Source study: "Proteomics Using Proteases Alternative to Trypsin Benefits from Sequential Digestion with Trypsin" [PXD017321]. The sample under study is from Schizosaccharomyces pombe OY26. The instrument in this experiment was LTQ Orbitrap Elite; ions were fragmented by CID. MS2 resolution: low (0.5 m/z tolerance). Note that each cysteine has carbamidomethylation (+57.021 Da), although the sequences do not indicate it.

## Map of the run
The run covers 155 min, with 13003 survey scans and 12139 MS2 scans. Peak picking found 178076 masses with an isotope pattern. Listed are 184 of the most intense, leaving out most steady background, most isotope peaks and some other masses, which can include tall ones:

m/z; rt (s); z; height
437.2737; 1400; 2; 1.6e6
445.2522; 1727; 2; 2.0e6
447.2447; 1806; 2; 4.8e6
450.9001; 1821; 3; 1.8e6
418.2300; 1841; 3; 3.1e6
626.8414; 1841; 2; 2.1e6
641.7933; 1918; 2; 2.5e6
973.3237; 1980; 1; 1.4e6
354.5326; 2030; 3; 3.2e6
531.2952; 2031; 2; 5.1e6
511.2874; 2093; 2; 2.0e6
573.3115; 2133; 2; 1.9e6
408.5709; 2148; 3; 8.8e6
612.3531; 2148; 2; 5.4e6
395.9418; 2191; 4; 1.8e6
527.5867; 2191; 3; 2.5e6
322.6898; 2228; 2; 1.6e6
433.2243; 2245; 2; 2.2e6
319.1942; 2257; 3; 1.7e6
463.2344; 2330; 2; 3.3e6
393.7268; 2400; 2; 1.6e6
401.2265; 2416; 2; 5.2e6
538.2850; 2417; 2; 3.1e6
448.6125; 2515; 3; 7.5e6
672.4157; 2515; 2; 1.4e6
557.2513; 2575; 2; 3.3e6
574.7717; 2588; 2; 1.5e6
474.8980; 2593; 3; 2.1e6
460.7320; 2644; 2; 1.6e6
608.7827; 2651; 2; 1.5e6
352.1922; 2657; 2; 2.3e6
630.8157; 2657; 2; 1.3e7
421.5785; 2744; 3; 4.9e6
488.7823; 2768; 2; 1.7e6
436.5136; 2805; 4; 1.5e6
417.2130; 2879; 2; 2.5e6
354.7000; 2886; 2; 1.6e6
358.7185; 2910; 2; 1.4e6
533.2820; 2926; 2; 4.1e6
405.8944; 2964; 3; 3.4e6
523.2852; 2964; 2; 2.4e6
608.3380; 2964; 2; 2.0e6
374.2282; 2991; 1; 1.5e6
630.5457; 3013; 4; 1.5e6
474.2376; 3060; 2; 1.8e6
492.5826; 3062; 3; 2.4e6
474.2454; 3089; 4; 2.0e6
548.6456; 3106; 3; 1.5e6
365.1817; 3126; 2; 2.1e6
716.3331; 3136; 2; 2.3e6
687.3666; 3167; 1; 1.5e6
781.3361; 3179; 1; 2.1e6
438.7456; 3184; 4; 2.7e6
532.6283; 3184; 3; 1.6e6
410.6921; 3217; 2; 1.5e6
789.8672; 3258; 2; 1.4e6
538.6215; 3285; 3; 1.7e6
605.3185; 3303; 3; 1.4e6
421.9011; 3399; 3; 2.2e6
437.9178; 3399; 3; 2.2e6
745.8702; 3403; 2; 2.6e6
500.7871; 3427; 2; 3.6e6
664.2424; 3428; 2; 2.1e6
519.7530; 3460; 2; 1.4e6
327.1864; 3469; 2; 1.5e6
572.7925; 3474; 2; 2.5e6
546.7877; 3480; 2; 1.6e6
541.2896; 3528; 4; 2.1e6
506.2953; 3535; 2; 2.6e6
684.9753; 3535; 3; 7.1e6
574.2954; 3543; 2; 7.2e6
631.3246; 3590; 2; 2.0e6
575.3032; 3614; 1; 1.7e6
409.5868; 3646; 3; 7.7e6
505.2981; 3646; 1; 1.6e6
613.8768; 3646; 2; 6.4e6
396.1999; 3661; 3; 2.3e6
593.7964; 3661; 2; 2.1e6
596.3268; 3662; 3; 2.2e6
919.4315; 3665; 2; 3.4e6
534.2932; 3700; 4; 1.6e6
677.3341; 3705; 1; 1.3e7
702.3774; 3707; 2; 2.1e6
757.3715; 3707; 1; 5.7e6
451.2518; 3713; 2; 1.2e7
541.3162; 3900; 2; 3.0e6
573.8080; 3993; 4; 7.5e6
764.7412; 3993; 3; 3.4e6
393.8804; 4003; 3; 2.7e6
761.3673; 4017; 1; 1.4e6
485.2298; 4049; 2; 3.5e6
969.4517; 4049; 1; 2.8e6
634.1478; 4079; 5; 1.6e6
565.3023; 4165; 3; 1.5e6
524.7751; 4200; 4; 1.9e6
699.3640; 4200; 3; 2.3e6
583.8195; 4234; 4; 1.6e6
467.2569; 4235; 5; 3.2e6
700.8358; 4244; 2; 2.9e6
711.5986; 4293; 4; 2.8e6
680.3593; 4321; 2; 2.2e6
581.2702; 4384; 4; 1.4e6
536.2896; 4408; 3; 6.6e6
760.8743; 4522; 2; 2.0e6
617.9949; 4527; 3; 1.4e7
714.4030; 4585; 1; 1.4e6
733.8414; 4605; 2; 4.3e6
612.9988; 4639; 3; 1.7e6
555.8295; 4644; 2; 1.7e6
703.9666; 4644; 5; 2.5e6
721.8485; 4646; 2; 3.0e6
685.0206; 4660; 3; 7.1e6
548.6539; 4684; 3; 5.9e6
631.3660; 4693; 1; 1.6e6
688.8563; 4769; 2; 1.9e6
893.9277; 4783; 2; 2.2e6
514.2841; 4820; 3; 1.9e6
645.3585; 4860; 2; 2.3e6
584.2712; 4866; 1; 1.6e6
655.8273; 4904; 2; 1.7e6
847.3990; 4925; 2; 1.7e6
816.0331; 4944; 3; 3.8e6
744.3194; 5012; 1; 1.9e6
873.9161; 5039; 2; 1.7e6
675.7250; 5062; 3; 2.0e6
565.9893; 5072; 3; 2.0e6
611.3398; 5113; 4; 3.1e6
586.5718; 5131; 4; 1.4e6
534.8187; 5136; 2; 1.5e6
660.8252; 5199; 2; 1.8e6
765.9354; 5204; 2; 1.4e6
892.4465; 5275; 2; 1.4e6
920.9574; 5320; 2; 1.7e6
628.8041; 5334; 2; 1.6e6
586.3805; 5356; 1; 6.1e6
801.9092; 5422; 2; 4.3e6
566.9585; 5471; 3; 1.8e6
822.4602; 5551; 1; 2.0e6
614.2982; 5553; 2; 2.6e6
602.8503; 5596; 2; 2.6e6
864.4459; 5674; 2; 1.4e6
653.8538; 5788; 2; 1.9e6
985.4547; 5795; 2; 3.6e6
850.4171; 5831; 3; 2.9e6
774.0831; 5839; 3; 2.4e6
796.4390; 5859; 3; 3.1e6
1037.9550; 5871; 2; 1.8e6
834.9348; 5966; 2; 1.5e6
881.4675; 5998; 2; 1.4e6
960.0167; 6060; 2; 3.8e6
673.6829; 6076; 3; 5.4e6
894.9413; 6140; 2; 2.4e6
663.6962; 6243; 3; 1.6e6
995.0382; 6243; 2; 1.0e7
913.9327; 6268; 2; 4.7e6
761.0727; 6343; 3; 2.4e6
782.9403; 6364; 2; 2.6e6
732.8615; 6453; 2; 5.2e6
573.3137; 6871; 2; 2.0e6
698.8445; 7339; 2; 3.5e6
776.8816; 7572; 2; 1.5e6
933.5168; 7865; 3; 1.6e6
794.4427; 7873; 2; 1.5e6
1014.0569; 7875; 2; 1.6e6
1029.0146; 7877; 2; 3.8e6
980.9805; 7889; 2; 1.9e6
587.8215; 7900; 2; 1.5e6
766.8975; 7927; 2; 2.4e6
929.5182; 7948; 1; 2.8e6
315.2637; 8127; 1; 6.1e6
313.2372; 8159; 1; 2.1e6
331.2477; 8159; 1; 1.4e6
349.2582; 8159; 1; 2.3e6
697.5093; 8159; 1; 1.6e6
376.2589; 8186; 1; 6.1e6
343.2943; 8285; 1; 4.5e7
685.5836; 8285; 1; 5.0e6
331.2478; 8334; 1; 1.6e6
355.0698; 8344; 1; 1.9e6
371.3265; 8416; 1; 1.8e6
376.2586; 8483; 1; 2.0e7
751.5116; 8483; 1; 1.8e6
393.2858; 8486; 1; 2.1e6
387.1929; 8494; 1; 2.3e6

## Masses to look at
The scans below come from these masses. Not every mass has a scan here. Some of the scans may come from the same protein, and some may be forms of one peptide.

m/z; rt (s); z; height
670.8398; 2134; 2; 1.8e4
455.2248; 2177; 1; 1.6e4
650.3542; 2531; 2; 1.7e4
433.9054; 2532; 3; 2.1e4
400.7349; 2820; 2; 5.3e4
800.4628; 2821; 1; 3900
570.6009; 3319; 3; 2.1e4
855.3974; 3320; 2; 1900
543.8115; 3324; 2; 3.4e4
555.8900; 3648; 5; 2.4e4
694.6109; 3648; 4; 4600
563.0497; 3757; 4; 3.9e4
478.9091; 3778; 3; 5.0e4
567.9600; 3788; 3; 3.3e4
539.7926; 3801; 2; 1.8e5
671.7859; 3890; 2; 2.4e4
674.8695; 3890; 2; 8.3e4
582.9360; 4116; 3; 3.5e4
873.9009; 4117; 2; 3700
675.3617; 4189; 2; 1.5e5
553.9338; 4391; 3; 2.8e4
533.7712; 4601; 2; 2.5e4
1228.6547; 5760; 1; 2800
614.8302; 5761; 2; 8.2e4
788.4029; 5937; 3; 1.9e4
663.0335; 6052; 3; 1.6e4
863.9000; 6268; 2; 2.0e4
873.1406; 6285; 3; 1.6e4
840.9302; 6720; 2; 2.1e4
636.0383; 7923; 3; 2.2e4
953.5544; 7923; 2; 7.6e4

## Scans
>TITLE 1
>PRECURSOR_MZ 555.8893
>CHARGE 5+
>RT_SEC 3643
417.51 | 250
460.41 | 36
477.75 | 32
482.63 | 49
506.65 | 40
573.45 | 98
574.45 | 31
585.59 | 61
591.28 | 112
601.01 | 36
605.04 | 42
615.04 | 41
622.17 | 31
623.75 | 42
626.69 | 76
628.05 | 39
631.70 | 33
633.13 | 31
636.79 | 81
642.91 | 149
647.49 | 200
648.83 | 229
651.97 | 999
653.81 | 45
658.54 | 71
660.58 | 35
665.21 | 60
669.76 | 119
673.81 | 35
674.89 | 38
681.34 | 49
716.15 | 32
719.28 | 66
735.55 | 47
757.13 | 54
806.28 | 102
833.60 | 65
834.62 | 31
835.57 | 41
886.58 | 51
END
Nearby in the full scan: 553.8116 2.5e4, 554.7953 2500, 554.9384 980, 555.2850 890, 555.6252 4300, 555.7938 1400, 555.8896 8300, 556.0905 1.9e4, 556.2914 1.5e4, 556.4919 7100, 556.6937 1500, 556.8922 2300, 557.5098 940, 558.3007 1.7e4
Proposed sequence: TATSFLHQAKQQPHHTEPYIKALE
Estimated confidence: fairly confident
Protein: Putative purine nucleoside phosphorylase (SPAC1805.16c, Q9UTG1)
Annotated peaks: 417.51 = y7²⁺; 460.41 = y4; 573.45 = y5; 574.45 = y5 isotope; 669.76 = y11²⁺; 833.60 = y7; 834.62 = y7 isotope; 886.58 = b8

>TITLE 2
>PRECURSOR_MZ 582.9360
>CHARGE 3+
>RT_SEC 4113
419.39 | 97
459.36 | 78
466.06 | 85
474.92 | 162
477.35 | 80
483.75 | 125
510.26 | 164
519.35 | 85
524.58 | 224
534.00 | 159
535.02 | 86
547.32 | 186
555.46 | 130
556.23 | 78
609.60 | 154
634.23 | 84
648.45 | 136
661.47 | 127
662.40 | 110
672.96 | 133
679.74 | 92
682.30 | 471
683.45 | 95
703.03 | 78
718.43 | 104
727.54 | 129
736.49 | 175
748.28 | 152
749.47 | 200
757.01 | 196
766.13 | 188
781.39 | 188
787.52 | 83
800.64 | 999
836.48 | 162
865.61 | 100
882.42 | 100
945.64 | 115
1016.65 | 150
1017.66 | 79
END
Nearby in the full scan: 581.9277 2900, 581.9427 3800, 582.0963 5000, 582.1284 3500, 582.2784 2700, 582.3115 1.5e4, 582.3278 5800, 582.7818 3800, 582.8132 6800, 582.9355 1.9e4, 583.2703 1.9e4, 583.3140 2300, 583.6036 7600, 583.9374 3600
Proposed sequence: SFQRAAGFTVDCMKE
Estimated confidence: confident
Protein: T-complex protein 1 subunit delta (cct4, P50999)
Annotated peaks: 474.92 = b9-H2O²⁺; 483.75 = b9²⁺; 519.35 = b4; 661.47 = b6; 682.30 = y5; 683.45 = y5 isotope; 718.43 = b7; 727.54 = b13-H2O²⁺; 736.49 = b13²⁺; 757.01 = y13²⁺; 781.39 = y6; 800.64 = b14²⁺; 865.61 = b8; 882.42 = y7

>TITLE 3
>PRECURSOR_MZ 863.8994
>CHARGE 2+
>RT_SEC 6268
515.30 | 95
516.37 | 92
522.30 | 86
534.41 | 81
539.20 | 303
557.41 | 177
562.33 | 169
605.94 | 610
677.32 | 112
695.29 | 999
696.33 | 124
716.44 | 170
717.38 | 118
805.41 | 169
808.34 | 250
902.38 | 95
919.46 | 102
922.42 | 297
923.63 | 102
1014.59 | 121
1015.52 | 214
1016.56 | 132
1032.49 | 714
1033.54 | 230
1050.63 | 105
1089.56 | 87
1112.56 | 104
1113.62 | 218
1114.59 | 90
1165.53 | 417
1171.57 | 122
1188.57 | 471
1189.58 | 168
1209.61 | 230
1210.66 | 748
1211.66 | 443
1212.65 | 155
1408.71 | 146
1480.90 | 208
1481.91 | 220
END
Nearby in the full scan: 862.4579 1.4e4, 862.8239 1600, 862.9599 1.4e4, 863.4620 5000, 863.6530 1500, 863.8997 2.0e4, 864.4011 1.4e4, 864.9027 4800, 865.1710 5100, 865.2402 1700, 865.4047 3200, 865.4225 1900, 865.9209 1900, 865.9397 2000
Proposed sequence: FSDLVDQNIGVGYGNE
Estimated confidence: confident
Protein: Ceramide very long chain fatty acid hydroxylase scs7 (scs7, O13846)
Annotated peaks: 539.20 = y5; 562.33 = b5; 677.32 = b6; 695.29 = y7; 696.33 = y7 isotope; 805.41 = b7; 808.34 = y8; 902.38 = b8-NH3; 919.46 = b8; 922.42 = y9; 1015.52 = b9-NH3; 1016.56 = b9-NH3 isotope; 1032.49 = b9; 1033.54 = b9 isotope; 1089.56 = b10; 1165.53 = y11; 1171.57 = b11-NH3; 1188.57 = b11; 1189.58 = b11 isotope; 1408.71 = b13

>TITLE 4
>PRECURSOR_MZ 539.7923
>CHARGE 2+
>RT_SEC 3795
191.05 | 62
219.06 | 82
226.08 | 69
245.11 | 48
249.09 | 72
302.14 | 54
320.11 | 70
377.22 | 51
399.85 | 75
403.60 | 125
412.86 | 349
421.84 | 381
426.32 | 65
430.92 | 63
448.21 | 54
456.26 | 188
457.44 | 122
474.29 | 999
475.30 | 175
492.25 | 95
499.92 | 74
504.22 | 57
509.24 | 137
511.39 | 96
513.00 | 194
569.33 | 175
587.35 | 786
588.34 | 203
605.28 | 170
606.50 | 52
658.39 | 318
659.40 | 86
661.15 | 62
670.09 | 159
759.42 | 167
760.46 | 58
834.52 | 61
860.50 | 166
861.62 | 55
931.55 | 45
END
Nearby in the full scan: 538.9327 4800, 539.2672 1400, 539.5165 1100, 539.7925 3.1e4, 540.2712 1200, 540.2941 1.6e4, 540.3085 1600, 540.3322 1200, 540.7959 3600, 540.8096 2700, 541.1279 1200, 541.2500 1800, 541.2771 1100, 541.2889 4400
Proposed sequence: FATTALPKTE
Estimated confidence: confident
Protein: Probable mitochondrial-processing peptidase subunit beta (qcr1, Q9P7X1)
Annotated peaks: 191.05 = a2; 219.06 = b2; 249.09 = y2; 302.14 = b3-H2O; 320.11 = b3; 377.22 = y3; 421.84 = y8-H2O²⁺; 430.92 = y8²⁺; 456.26 = y4-H2O; 474.29 = y4; 475.30 = y4 isotope; 492.25 = b5; 569.33 = y5-H2O; 587.35 = y5; 588.34 = y5 isotope; 605.28 = b6; 658.39 = y6; 659.40 = y6 isotope; 759.42 = y7; 760.46 = y7 isotope; 860.50 = y8; 861.62 = y8 isotope

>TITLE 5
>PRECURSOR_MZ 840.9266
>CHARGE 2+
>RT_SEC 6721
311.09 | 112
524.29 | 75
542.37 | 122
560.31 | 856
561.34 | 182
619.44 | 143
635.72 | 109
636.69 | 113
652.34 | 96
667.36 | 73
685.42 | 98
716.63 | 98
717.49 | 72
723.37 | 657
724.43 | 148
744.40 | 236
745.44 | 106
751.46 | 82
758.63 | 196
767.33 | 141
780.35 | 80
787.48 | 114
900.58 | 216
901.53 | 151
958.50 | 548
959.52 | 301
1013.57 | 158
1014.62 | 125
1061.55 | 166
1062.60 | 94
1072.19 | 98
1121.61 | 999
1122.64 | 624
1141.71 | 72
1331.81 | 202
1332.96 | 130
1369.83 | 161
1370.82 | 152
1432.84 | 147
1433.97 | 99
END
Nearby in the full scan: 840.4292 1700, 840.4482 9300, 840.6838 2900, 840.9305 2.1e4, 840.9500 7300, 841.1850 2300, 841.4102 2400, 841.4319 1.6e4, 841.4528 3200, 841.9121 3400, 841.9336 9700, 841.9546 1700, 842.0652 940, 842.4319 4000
Proposed sequence: KFSYAFTLYPLTTE
Estimated confidence: fairly confident
Protein: CWF19-like protein mug161 (mug161, Q10414)
Annotated peaks: 542.37 = y5-H2O; 560.31 = y5; 561.34 = y5 isotope; 723.37 = y6; 724.43 = y6 isotope; 744.40 = b6; 745.44 = b6 isotope; 958.50 = b8; 959.52 = b8 isotope; 1121.61 = b9; 1122.64 = b9 isotope; 1331.81 = b11; 1332.96 = b11 isotope; 1432.84 = b12; 1433.97 = b12 isotope

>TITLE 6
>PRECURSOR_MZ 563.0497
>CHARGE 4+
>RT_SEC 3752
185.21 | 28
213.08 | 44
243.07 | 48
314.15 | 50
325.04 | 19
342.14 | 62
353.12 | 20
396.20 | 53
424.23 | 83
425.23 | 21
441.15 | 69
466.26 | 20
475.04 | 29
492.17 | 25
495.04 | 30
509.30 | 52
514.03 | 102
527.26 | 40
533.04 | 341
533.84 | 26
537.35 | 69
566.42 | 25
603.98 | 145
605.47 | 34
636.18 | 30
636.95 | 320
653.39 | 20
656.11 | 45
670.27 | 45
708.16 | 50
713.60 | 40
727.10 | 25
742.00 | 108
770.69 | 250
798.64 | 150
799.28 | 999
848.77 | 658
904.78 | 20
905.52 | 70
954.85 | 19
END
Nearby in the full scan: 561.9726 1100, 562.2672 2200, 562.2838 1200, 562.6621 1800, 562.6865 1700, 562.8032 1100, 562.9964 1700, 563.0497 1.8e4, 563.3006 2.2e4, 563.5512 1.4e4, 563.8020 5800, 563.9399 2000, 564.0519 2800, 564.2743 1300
Proposed sequence: NAGLNAIQVVTELRSRHANGE
Estimated confidence: leaning
Protein: T-complex protein 1 subunit delta (cct4, P50999), if the peptide is right
Annotated peaks: 243.07 = b3; 424.23 = y11³⁺; 509.30 = y5-H2O; 527.26 = y5; 533.04 = y14³⁺; 653.39 = b13-H2O²⁺; 770.69 = y7; 798.64 = y14²⁺

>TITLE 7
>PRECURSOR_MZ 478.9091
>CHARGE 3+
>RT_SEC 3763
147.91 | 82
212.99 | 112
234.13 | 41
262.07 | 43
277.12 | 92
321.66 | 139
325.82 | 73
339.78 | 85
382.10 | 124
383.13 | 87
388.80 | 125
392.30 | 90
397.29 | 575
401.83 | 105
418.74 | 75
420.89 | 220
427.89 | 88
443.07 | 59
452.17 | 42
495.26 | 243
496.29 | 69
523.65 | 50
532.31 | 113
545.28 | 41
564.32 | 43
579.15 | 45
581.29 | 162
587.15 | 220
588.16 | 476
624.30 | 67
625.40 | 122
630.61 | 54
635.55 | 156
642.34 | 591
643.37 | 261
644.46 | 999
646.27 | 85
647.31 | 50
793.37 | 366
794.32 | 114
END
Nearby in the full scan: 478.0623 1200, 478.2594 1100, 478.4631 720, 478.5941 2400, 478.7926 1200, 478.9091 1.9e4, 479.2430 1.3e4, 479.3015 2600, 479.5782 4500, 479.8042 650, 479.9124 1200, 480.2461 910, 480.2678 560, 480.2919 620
Proposed sequence: FNRYPDPRQIE
Estimated confidence: confident
Protein: Histidinol-phosphate aminotransferase (his3, P36605)
Annotated peaks: 147.91 = y1; 234.13 = a2; 262.07 = b2; 321.66 = y5²⁺; 339.78 = b5²⁺; 392.30 = b9³⁺ or y9³⁺; 397.29 = b6²⁺; 418.74 = y7-H2O²⁺; 427.89 = y7²⁺; 523.65 = b8²⁺; 545.28 = y4; 564.32 = b4-NH3; 581.29 = b4; 588.16 = b9²⁺; 624.30 = y5-H2O; 635.55 = b10-H2O²⁺ or y10-H2O²⁺; 642.34 = y5; 643.37 = y5 isotope; 644.46 = y10²⁺ or b10²⁺; 793.37 = b6; 794.32 = b6 isotope

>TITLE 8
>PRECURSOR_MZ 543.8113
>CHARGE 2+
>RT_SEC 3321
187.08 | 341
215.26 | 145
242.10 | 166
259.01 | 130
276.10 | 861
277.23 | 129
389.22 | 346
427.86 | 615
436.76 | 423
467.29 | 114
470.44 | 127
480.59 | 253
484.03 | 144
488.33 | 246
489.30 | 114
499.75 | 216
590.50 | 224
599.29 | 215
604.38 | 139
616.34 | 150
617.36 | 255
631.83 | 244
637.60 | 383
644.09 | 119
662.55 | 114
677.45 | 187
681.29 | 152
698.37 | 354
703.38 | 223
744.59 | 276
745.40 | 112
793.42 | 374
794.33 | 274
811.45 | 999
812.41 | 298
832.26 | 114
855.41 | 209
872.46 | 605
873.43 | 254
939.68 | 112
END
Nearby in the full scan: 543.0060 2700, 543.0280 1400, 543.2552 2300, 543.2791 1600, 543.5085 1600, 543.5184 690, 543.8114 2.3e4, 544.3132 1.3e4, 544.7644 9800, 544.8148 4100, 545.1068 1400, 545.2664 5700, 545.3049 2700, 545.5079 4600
Proposed sequence: TLQQQVIKE
Estimated confidence: confident
Protein: Chromatin-remodeling ATPase INO80 (ino80, O14148)
Annotated peaks: 187.08 = a2; 215.26 = b2; 259.01 = y2-NH3; 276.10 = y2; 389.22 = y3; 436.76 = y7²⁺; 470.44 = b8²⁺; 488.33 = y4; 599.29 = b5; 616.34 = y5; 681.29 = b6-NH3; 698.37 = b6; 793.42 = b7-H2O; 811.45 = b7; 812.41 = b7 isotope; 855.41 = y7-NH3; 872.46 = y7; 873.43 = y7 isotope; 939.68 = b8

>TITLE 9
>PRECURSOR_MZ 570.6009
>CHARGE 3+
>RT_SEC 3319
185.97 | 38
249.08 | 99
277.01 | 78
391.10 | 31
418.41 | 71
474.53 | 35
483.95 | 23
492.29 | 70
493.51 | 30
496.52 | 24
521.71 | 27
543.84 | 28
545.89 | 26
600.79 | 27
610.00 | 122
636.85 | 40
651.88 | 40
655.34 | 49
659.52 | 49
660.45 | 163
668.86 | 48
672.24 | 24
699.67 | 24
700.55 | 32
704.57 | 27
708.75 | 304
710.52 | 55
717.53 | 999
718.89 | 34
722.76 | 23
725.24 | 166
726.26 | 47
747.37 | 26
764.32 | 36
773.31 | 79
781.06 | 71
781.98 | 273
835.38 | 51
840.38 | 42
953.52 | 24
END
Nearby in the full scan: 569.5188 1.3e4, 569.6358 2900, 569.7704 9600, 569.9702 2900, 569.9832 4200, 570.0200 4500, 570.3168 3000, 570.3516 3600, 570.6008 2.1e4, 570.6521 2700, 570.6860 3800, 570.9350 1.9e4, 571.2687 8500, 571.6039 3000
Proposed sequence: FENTGAHLNAYTSRE
Estimated confidence: confident
Protein: Probable mitochondrial-processing peptidase subunit beta (qcr1, Q9P7X1)
Annotated peaks: 249.08 = a2; 277.01 = b2; 545.89 = y9²⁺; 610.00 = y11²⁺ or b11²⁺; 655.34 = y5; 660.45 = y12²⁺ or b12²⁺; 708.75 = y13-H2O²⁺ or y13-NH3²⁺; 717.53 = y13²⁺; 781.98 = y14²⁺ or b14²⁺; 840.38 = y7; 953.52 = y8

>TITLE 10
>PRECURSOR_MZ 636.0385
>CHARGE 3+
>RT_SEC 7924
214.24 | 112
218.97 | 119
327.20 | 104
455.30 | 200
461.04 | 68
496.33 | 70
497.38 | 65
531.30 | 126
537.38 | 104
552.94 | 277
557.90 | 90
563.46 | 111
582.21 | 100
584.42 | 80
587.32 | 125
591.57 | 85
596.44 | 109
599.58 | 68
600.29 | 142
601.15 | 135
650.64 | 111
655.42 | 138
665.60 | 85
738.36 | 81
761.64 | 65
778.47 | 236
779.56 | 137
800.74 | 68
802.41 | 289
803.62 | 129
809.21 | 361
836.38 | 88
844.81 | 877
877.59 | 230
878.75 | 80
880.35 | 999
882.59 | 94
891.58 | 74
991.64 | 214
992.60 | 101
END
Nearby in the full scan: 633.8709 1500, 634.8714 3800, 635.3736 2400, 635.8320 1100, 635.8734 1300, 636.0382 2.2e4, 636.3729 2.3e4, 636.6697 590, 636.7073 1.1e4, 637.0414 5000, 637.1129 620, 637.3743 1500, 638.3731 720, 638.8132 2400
Proposed sequence: NVLQPLLVNISAIQLAAE
Estimated confidence: confident
Protein: T-complex protein 1 subunit delta (cct4, P50999)
Annotated peaks: 214.24 = b2; 327.20 = b3; 455.30 = b4; 496.33 = b9²⁺; 531.30 = y5; 552.94 = b10²⁺; 596.44 = b11²⁺; 778.47 = b7; 779.56 = b7 isotope; 802.41 = y8; 809.21 = b15²⁺; 844.81 = b16²⁺; 877.59 = b8; 878.75 = b8 isotope; 880.35 = b17²⁺; 991.64 = b9; 992.60 = b9 isotope

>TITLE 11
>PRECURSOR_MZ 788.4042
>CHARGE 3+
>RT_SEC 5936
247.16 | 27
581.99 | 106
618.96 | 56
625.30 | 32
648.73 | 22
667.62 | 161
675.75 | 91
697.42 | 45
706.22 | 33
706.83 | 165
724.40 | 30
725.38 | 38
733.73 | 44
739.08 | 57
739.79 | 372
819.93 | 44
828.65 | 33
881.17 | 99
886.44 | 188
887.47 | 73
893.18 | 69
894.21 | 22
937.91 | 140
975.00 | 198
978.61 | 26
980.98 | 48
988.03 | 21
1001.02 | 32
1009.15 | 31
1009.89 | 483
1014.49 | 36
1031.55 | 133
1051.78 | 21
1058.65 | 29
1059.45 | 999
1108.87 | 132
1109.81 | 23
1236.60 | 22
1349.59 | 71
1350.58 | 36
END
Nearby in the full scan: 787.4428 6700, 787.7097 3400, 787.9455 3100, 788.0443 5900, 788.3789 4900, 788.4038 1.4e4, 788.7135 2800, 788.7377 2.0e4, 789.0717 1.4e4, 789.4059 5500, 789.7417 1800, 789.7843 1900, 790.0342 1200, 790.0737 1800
Proposed sequence: MQKPFEDAAFALKPGEISGVVE
Estimated confidence: fairly confident
Protein: Peptidyl-prolyl cis-trans isomerase pin1 (pin1, O74448)
Annotated peaks: 247.16 = y2; 581.99 = b16-H2O³⁺ or b16-NH3³⁺; 618.96 = b11²⁺; 667.62 = b19-H2O³⁺ or b19-NH3³⁺; 675.75 = b12²⁺; 706.83 = b20³⁺; 739.79 = b13²⁺; 881.17 = b16²⁺; 886.44 = y9; 887.47 = y9 isotope; 937.91 = b17²⁺; 980.98 = b18²⁺; 1009.89 = b19²⁺; 1014.49 = y10; 1059.45 = b20²⁺; 1108.87 = b21²⁺; 1236.60 = b11; 1349.59 = b12; 1350.58 = b12 isotope

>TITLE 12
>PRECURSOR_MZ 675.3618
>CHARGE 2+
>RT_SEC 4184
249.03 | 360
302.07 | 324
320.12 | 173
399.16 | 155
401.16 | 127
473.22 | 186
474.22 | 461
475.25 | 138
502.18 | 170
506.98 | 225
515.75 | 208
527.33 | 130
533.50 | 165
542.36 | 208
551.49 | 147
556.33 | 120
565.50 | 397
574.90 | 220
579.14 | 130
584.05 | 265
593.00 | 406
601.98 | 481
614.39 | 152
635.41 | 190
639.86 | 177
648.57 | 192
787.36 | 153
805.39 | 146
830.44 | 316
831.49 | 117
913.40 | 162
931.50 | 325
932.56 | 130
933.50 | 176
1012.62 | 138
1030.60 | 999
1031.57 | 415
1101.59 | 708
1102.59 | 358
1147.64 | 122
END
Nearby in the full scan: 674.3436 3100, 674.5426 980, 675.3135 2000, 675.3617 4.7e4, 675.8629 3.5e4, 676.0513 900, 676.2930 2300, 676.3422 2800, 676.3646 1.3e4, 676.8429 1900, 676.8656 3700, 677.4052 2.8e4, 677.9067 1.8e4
Proposed sequence: TTTLKN[+0.9840]GLTVATE
Estimated confidence: fairly confident
Protein: Probable mitochondrial-processing peptidase subunit beta (qcr1, Q9P7X1)
Annotated peaks: 249.03 = y2; 302.07 = y3-H2O; 320.12 = y3; 399.16 = b4-H2O; 401.16 = y4-H2O; 502.18 = y5-H2O; 515.75 = b10²⁺; 527.33 = b5-H2O; 551.49 = b11²⁺; 601.98 = b12²⁺; 787.36 = y8-H2O; 805.39 = y8; 830.44 = b8; 831.49 = b8 isotope; 913.40 = b9-H2O; 931.50 = b9; 932.56 = b9 isotope; 933.50 = y9; 1012.62 = b10-H2O; 1030.60 = b10; 1031.57 = b10 isotope; 1101.59 = b11; 1102.59 = b11 isotope; 1147.64 = y11

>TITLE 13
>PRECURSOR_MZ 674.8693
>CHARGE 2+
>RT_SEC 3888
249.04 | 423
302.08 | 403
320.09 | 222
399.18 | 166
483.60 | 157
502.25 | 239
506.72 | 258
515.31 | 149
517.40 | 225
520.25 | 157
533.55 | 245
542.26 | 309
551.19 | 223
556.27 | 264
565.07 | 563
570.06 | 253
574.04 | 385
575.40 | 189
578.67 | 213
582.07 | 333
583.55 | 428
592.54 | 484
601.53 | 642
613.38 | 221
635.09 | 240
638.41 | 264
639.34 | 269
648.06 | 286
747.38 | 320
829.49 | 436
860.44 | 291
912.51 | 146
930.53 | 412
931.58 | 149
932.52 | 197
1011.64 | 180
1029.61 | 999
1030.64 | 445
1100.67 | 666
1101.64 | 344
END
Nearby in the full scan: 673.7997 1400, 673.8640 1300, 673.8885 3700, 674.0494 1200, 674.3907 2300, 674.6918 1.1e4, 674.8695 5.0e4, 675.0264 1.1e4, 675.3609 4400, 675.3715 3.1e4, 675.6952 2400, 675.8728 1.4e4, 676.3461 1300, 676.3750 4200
Compared with scan 12, this peptide measures about 0.99 Da lighter. Shared peaks include scan 12's b10²⁺, b12²⁺, y2 and y3.
Proposed sequence: TTTLKNGLTVATE
Estimated confidence: confident
Protein: Probable mitochondrial-processing peptidase subunit beta (qcr1, Q9P7X1)
Annotated peaks: 249.04 = y2; 320.09 = y3; 399.18 = b4-H2O; 502.25 = y5-H2O; 515.31 = b10²⁺; 517.40 = a5; 520.25 = y5; 574.04 = y11²⁺; 601.53 = b12²⁺; 829.49 = b8; 912.51 = b9-H2O; 930.53 = b9; 931.58 = b9 isotope; 932.52 = y9; 1011.64 = b10-H2O; 1029.61 = b10; 1030.64 = b10 isotope; 1100.67 = b11; 1101.64 = b11 isotope

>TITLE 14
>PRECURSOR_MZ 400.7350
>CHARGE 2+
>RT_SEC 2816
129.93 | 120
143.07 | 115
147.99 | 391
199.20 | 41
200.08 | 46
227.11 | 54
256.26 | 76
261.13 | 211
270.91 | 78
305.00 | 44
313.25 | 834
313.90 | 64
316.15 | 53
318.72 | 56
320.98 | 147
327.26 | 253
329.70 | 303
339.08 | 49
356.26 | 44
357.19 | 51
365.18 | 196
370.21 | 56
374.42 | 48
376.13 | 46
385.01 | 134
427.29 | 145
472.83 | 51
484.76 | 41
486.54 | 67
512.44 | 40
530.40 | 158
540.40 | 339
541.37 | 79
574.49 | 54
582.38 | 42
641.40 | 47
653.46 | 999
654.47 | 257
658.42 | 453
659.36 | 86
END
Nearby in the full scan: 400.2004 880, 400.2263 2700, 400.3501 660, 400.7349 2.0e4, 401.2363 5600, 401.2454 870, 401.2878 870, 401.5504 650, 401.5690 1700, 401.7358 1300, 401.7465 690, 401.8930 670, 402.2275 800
Proposed sequence: AAQRLLE
Estimated confidence: confident
Protein: T-complex protein 1 subunit delta (cct4, P50999)
Annotated peaks: 143.07 = b2; 147.99 = y1; 261.13 = y2; 327.26 = b6²⁺; 329.70 = y5²⁺; 365.18 = y6²⁺; 427.29 = b4; 530.40 = y4; 540.40 = b5; 541.37 = b5 isotope; 641.40 = y5-NH3; 653.46 = b6; 654.47 = b6 isotope; 658.42 = y5; 659.36 = y5 isotope

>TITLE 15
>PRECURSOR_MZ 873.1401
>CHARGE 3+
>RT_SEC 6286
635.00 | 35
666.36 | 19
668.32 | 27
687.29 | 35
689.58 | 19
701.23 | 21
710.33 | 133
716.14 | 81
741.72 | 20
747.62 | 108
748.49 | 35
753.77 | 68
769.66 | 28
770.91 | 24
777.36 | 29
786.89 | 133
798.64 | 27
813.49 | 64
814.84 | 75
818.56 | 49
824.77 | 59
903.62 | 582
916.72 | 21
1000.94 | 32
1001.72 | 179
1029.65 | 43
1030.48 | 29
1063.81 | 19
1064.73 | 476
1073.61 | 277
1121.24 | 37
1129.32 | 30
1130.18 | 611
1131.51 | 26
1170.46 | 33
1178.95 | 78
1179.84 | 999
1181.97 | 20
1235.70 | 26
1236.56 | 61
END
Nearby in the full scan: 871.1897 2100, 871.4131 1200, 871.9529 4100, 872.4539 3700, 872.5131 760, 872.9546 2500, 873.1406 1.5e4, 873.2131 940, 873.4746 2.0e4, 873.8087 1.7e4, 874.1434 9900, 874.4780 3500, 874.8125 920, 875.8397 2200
Proposed sequence: GLGFSSKKQLPAYCGPLPVGSLVLE
Estimated confidence: fairly confident
Protein: Putative phospholipase A2 (plg7, Q9URV1)
Annotated peaks: 716.14 = b21³⁺ or y7; 747.62 = b22-H2O³⁺; 769.66 = b14²⁺; 813.49 = y8; 1000.94 = b19²⁺; 1235.70 = b24²⁺

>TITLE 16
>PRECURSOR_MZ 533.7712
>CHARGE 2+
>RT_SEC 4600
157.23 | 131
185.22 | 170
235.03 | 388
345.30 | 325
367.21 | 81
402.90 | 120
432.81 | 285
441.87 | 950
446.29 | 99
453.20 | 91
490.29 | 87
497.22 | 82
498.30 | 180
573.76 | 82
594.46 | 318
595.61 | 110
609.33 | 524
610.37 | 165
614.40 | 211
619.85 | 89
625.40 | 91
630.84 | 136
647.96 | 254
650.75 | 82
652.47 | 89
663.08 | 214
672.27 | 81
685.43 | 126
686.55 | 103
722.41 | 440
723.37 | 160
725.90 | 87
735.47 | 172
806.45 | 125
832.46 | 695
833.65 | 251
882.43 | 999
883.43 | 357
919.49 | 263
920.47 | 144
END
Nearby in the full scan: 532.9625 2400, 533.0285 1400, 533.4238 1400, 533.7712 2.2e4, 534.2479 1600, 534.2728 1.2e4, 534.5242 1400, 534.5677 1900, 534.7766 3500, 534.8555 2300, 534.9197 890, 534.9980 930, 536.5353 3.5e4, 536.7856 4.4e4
Proposed sequence: AICIRAFSE
Estimated confidence: confident
Protein: T-complex protein 1 subunit delta (cct4, P50999)
Annotated peaks: 157.23 = a2; 185.22 = b2; 235.03 = y2; 345.30 = b3; 441.87 = y7²⁺; 453.20 = y4; 498.30 = y8²⁺; 609.33 = y5; 610.37 = y5 isotope; 614.40 = b5; 685.43 = b6; 722.41 = y6; 723.37 = y6 isotope; 832.46 = b7; 833.65 = b7 isotope; 882.43 = y7; 883.43 = y7 isotope; 919.49 = b8; 920.47 = b8 isotope

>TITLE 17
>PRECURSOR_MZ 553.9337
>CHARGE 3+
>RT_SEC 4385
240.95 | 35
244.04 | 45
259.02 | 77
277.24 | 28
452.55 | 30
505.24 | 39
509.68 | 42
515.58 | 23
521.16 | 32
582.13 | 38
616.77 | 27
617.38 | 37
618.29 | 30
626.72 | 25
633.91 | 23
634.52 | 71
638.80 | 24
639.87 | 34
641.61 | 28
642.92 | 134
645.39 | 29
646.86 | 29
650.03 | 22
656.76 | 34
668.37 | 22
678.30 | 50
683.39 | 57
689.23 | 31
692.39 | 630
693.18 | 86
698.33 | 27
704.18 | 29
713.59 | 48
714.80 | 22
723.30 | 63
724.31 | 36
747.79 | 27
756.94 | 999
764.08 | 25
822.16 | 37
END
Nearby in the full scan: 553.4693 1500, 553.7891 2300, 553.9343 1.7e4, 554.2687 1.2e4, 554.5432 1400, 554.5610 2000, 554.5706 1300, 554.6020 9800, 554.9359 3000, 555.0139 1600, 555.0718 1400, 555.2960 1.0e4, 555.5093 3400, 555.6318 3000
Proposed sequence: SFAEDKLGHADLVEE
Estimated confidence: fairly confident
Protein: T-complex protein 1 subunit delta (cct4, P50999)
Annotated peaks: 277.24 = y2; 642.92 = b12²⁺; 678.30 = b6; 692.39 = b13²⁺; 713.59 = y13²⁺; 756.94 = b14²⁺

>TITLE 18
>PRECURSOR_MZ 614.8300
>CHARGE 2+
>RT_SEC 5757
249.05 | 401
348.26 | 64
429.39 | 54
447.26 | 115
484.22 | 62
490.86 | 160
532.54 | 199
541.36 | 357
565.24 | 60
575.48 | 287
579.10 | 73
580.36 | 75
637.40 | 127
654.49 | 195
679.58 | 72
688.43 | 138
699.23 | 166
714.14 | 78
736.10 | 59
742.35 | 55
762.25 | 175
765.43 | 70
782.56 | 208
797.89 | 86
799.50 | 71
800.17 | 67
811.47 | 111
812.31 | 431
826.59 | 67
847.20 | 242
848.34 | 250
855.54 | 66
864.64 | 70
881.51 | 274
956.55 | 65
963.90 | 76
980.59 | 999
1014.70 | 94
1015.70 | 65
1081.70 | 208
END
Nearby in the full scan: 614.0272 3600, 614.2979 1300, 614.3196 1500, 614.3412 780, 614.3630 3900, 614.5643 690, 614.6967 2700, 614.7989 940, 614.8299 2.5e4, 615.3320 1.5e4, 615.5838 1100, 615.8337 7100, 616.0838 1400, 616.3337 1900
Proposed sequence: NAGLNAIQVVTE
Estimated confidence: confident
Protein: T-complex protein 1 subunit delta (cct4, P50999)
Annotated peaks: 249.05 = y2; 348.26 = y3; 429.39 = y4-H2O; 447.26 = y4; 541.36 = b6; 575.48 = y5; 637.40 = b7-NH3; 654.49 = b7; 688.43 = y6; 765.43 = b8-NH3; 782.56 = b8; 855.54 = y8-H2O; 864.64 = b9-NH3; 881.51 = b9; 980.59 = b10; 1081.70 = b11

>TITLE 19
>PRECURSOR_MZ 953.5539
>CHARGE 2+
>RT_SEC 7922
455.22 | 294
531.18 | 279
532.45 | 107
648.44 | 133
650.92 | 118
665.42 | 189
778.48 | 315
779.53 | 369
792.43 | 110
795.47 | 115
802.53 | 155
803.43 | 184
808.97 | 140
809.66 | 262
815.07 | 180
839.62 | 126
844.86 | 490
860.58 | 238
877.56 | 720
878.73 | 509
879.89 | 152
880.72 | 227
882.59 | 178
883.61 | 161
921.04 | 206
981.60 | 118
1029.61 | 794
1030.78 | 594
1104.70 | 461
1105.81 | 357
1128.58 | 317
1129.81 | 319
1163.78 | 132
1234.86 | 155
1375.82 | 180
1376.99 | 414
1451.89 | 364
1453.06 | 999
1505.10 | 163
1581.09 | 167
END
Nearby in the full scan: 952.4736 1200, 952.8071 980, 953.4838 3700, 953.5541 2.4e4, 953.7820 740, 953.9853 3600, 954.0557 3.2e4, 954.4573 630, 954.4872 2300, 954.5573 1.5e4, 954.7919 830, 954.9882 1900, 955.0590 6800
Same neutral mass as scan 10, at another charge and at about the same time. The peaks in common include scan 10's b4, b7, b8, y5 and y8.
Proposed sequence: NVLQPLLVNISAIQLAAE
Estimated confidence: fairly confident
Protein: T-complex protein 1 subunit delta (cct4, P50999)
Annotated peaks: 455.22 = b4; 531.18 = y5; 648.44 = b6-NH3; 665.42 = b6; 778.48 = b7; 802.53 = y8; 860.58 = b8-NH3; 877.56 = b8; 878.73 = b8 isotope; 1029.61 = y10; 1030.78 = y10 isotope; 1104.70 = b10; 1105.81 = b10 isotope; 1128.58 = y11; 1375.82 = b13; 1451.89 = y14

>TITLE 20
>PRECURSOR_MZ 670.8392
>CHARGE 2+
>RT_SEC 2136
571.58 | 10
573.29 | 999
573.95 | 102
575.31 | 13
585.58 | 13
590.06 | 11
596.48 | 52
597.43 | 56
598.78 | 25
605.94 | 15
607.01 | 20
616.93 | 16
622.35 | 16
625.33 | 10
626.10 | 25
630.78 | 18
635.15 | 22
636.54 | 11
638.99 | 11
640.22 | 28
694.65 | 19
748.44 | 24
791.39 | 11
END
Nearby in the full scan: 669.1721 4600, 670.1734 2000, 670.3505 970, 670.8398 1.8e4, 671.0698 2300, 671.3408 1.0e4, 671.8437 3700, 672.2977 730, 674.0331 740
Proposed sequence: none found

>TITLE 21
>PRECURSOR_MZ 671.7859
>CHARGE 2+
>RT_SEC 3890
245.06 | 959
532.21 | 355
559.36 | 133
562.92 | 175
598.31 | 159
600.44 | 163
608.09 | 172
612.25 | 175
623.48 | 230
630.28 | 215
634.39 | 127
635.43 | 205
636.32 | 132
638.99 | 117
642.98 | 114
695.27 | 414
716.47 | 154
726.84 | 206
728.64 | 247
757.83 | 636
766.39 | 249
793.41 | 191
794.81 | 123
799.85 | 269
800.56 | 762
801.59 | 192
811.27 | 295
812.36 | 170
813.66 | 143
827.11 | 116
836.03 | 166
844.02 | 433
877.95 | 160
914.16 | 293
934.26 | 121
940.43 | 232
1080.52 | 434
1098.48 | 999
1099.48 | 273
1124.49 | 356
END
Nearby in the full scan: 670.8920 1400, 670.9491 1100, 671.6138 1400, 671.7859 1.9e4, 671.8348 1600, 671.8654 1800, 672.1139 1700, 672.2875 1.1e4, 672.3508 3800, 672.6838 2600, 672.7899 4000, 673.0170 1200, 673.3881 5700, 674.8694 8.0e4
Proposed sequence: SISSDSAYEGTPE
Estimated confidence: fairly confident
Protein: Tubulin-specific chaperone A (alp31, Q9Y703)
Annotated peaks: 245.06 = y2; 532.21 = y5; 630.28 = b7-H2O; 695.27 = y6; 766.39 = y7; 793.41 = b8-H2O; 811.27 = b8; 812.36 = b8 isotope; 940.43 = b9; 1080.52 = b11-H2O; 1098.48 = b11; 1099.48 = b11 isotope

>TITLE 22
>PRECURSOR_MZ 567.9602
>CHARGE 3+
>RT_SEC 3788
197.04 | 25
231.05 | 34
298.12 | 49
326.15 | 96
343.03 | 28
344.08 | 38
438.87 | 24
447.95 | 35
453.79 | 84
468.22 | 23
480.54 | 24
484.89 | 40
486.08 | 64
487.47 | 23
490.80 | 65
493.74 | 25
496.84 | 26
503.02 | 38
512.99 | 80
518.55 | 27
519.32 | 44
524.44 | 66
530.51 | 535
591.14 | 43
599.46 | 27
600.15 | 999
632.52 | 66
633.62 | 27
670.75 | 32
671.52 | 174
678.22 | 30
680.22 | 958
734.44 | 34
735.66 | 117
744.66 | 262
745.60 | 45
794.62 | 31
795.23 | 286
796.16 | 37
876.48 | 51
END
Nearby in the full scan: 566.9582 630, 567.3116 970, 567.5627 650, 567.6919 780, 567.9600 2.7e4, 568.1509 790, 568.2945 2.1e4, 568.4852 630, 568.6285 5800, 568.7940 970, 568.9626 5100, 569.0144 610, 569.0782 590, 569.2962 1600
Proposed sequence: [+42.0106]-ATECPPKMILRKSE
Estimated confidence: confident
Protein: DNA-directed RNA polymerase I subunit rpa14 (ker1, Q9P7P1)
Annotated peaks: 197.04 = b2-H2O; 326.15 = b3-H2O; 344.08 = b3; 438.87 = y7²⁺; 453.79 = y11³⁺; 503.02 = y8²⁺; 519.32 = y4; 530.51 = y13³⁺; 600.15 = y10²⁺; 632.52 = y5; 633.62 = y5 isotope; 680.22 = y11²⁺; 734.44 = b12²⁺; 735.66 = y12-H2O²⁺; 744.66 = y12²⁺; 795.23 = y13²⁺; 876.48 = y7

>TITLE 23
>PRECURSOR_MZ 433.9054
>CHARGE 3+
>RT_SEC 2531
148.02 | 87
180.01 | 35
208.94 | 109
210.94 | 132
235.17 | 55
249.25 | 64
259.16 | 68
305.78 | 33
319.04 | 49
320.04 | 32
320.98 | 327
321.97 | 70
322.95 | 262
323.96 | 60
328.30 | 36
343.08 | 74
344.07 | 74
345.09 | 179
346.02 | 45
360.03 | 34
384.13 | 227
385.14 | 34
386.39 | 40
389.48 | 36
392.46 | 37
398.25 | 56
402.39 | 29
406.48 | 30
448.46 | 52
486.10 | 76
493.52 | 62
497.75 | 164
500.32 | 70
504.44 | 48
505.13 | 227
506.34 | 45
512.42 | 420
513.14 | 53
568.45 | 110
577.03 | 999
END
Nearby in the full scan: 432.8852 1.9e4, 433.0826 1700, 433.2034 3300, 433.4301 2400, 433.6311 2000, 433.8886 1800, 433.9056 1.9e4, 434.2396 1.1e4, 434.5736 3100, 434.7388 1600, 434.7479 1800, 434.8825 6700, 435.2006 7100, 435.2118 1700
Proposed sequence: RQVILREQEE
Estimated confidence: confident
Protein: Probable mitochondrial-processing peptidase subunit beta (qcr1, Q9P7X1)
Annotated peaks: 148.02 = y1; 305.78 = b5²⁺; 384.13 = b3; 385.14 = b3 isotope; 512.42 = b8²⁺; 577.03 = b9²⁺

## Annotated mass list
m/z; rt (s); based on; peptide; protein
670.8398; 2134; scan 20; no label; -
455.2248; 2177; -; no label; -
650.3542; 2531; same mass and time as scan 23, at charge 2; RQVILREQEE; qcr1
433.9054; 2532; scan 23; RQVILREQEE; qcr1
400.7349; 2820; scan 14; AAQRLLE; cct4
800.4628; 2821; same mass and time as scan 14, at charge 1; AAQRLLE; cct4
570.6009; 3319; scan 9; FENTGAHLNAYTSRE; qcr1
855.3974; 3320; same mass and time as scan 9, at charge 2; FENTGAHLNAYTSRE; qcr1
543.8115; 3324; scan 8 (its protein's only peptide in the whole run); TLQQQVIKE; ino80 (rests on one peptide)
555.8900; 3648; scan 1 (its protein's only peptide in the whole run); TATSFLHQAKQQPHHTEPYIKALE; SPAC1805.16c (rests on one peptide)
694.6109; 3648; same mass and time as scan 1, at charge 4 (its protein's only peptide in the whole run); TATSFLHQAKQQPHHTEPYIKALE; SPAC1805.16c (rests on one peptide)
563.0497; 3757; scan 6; NAGLNAIQVVTELRSRHANGE (uncertain); cct4, if the peptide is right
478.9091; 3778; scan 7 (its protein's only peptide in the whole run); FNRYPDPRQIE; his3 (rests on one peptide)
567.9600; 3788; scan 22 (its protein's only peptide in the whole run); [+42.0106]-ATECPPKMILRKSE; ker1 (rests on one peptide)
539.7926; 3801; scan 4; FATTALPKTE; qcr1
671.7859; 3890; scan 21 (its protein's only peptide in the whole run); SISSDSAYEGTPE; alp31 (rests on one peptide)
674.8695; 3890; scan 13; TTTLKNGLTVATE; qcr1
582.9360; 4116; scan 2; SFQRAAGFTVDCMKE; cct4
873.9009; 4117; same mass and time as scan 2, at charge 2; SFQRAAGFTVDCMKE; cct4
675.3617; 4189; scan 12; TTTLKN[+0.9840]GLTVATE; qcr1
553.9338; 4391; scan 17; SFAEDKLGHADLVEE; cct4
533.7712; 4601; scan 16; AICIRAFSE; cct4
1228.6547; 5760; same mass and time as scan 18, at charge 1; NAGLNAIQVVTE; cct4
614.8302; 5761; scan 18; NAGLNAIQVVTE; cct4
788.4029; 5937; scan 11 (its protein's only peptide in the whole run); MQKPFEDAAFALKPGEISGVVE; pin1 (rests on one peptide)
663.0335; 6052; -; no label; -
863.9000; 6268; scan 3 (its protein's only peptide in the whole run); FSDLVDQNIGVGYGNE; scs7 (rests on one peptide)
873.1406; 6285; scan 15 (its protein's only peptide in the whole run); GLGFSSKKQLPAYCGPLPVGSLVLE; plg7 (rests on one peptide)
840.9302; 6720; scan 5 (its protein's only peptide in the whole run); KFSYAFTLYPLTTE; mug161 (rests on one peptide)
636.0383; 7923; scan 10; NVLQPLLVNISAIQLAAE; cct4
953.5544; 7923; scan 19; NVLQPLLVNISAIQLAAE; cct4

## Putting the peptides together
- Scans 2, 10, 14, 16, 17, 18 and 19: 6 peptides of T-complex protein 1 subunit delta (cct4, P50999). These scans cover residues 123-137, 339-353, 420-426, 436-444, 456-467 and 495-512 of its 527 residues. Scan 6 may belong here too.
- Scans 4, 9, 12, 13 and 23: 4 peptides of Probable mitochondrial-processing peptidase subunit beta (qcr1, Q9P7X1). These scans cover residues 14-36, 88-102 and 140-149 of its 457 residues.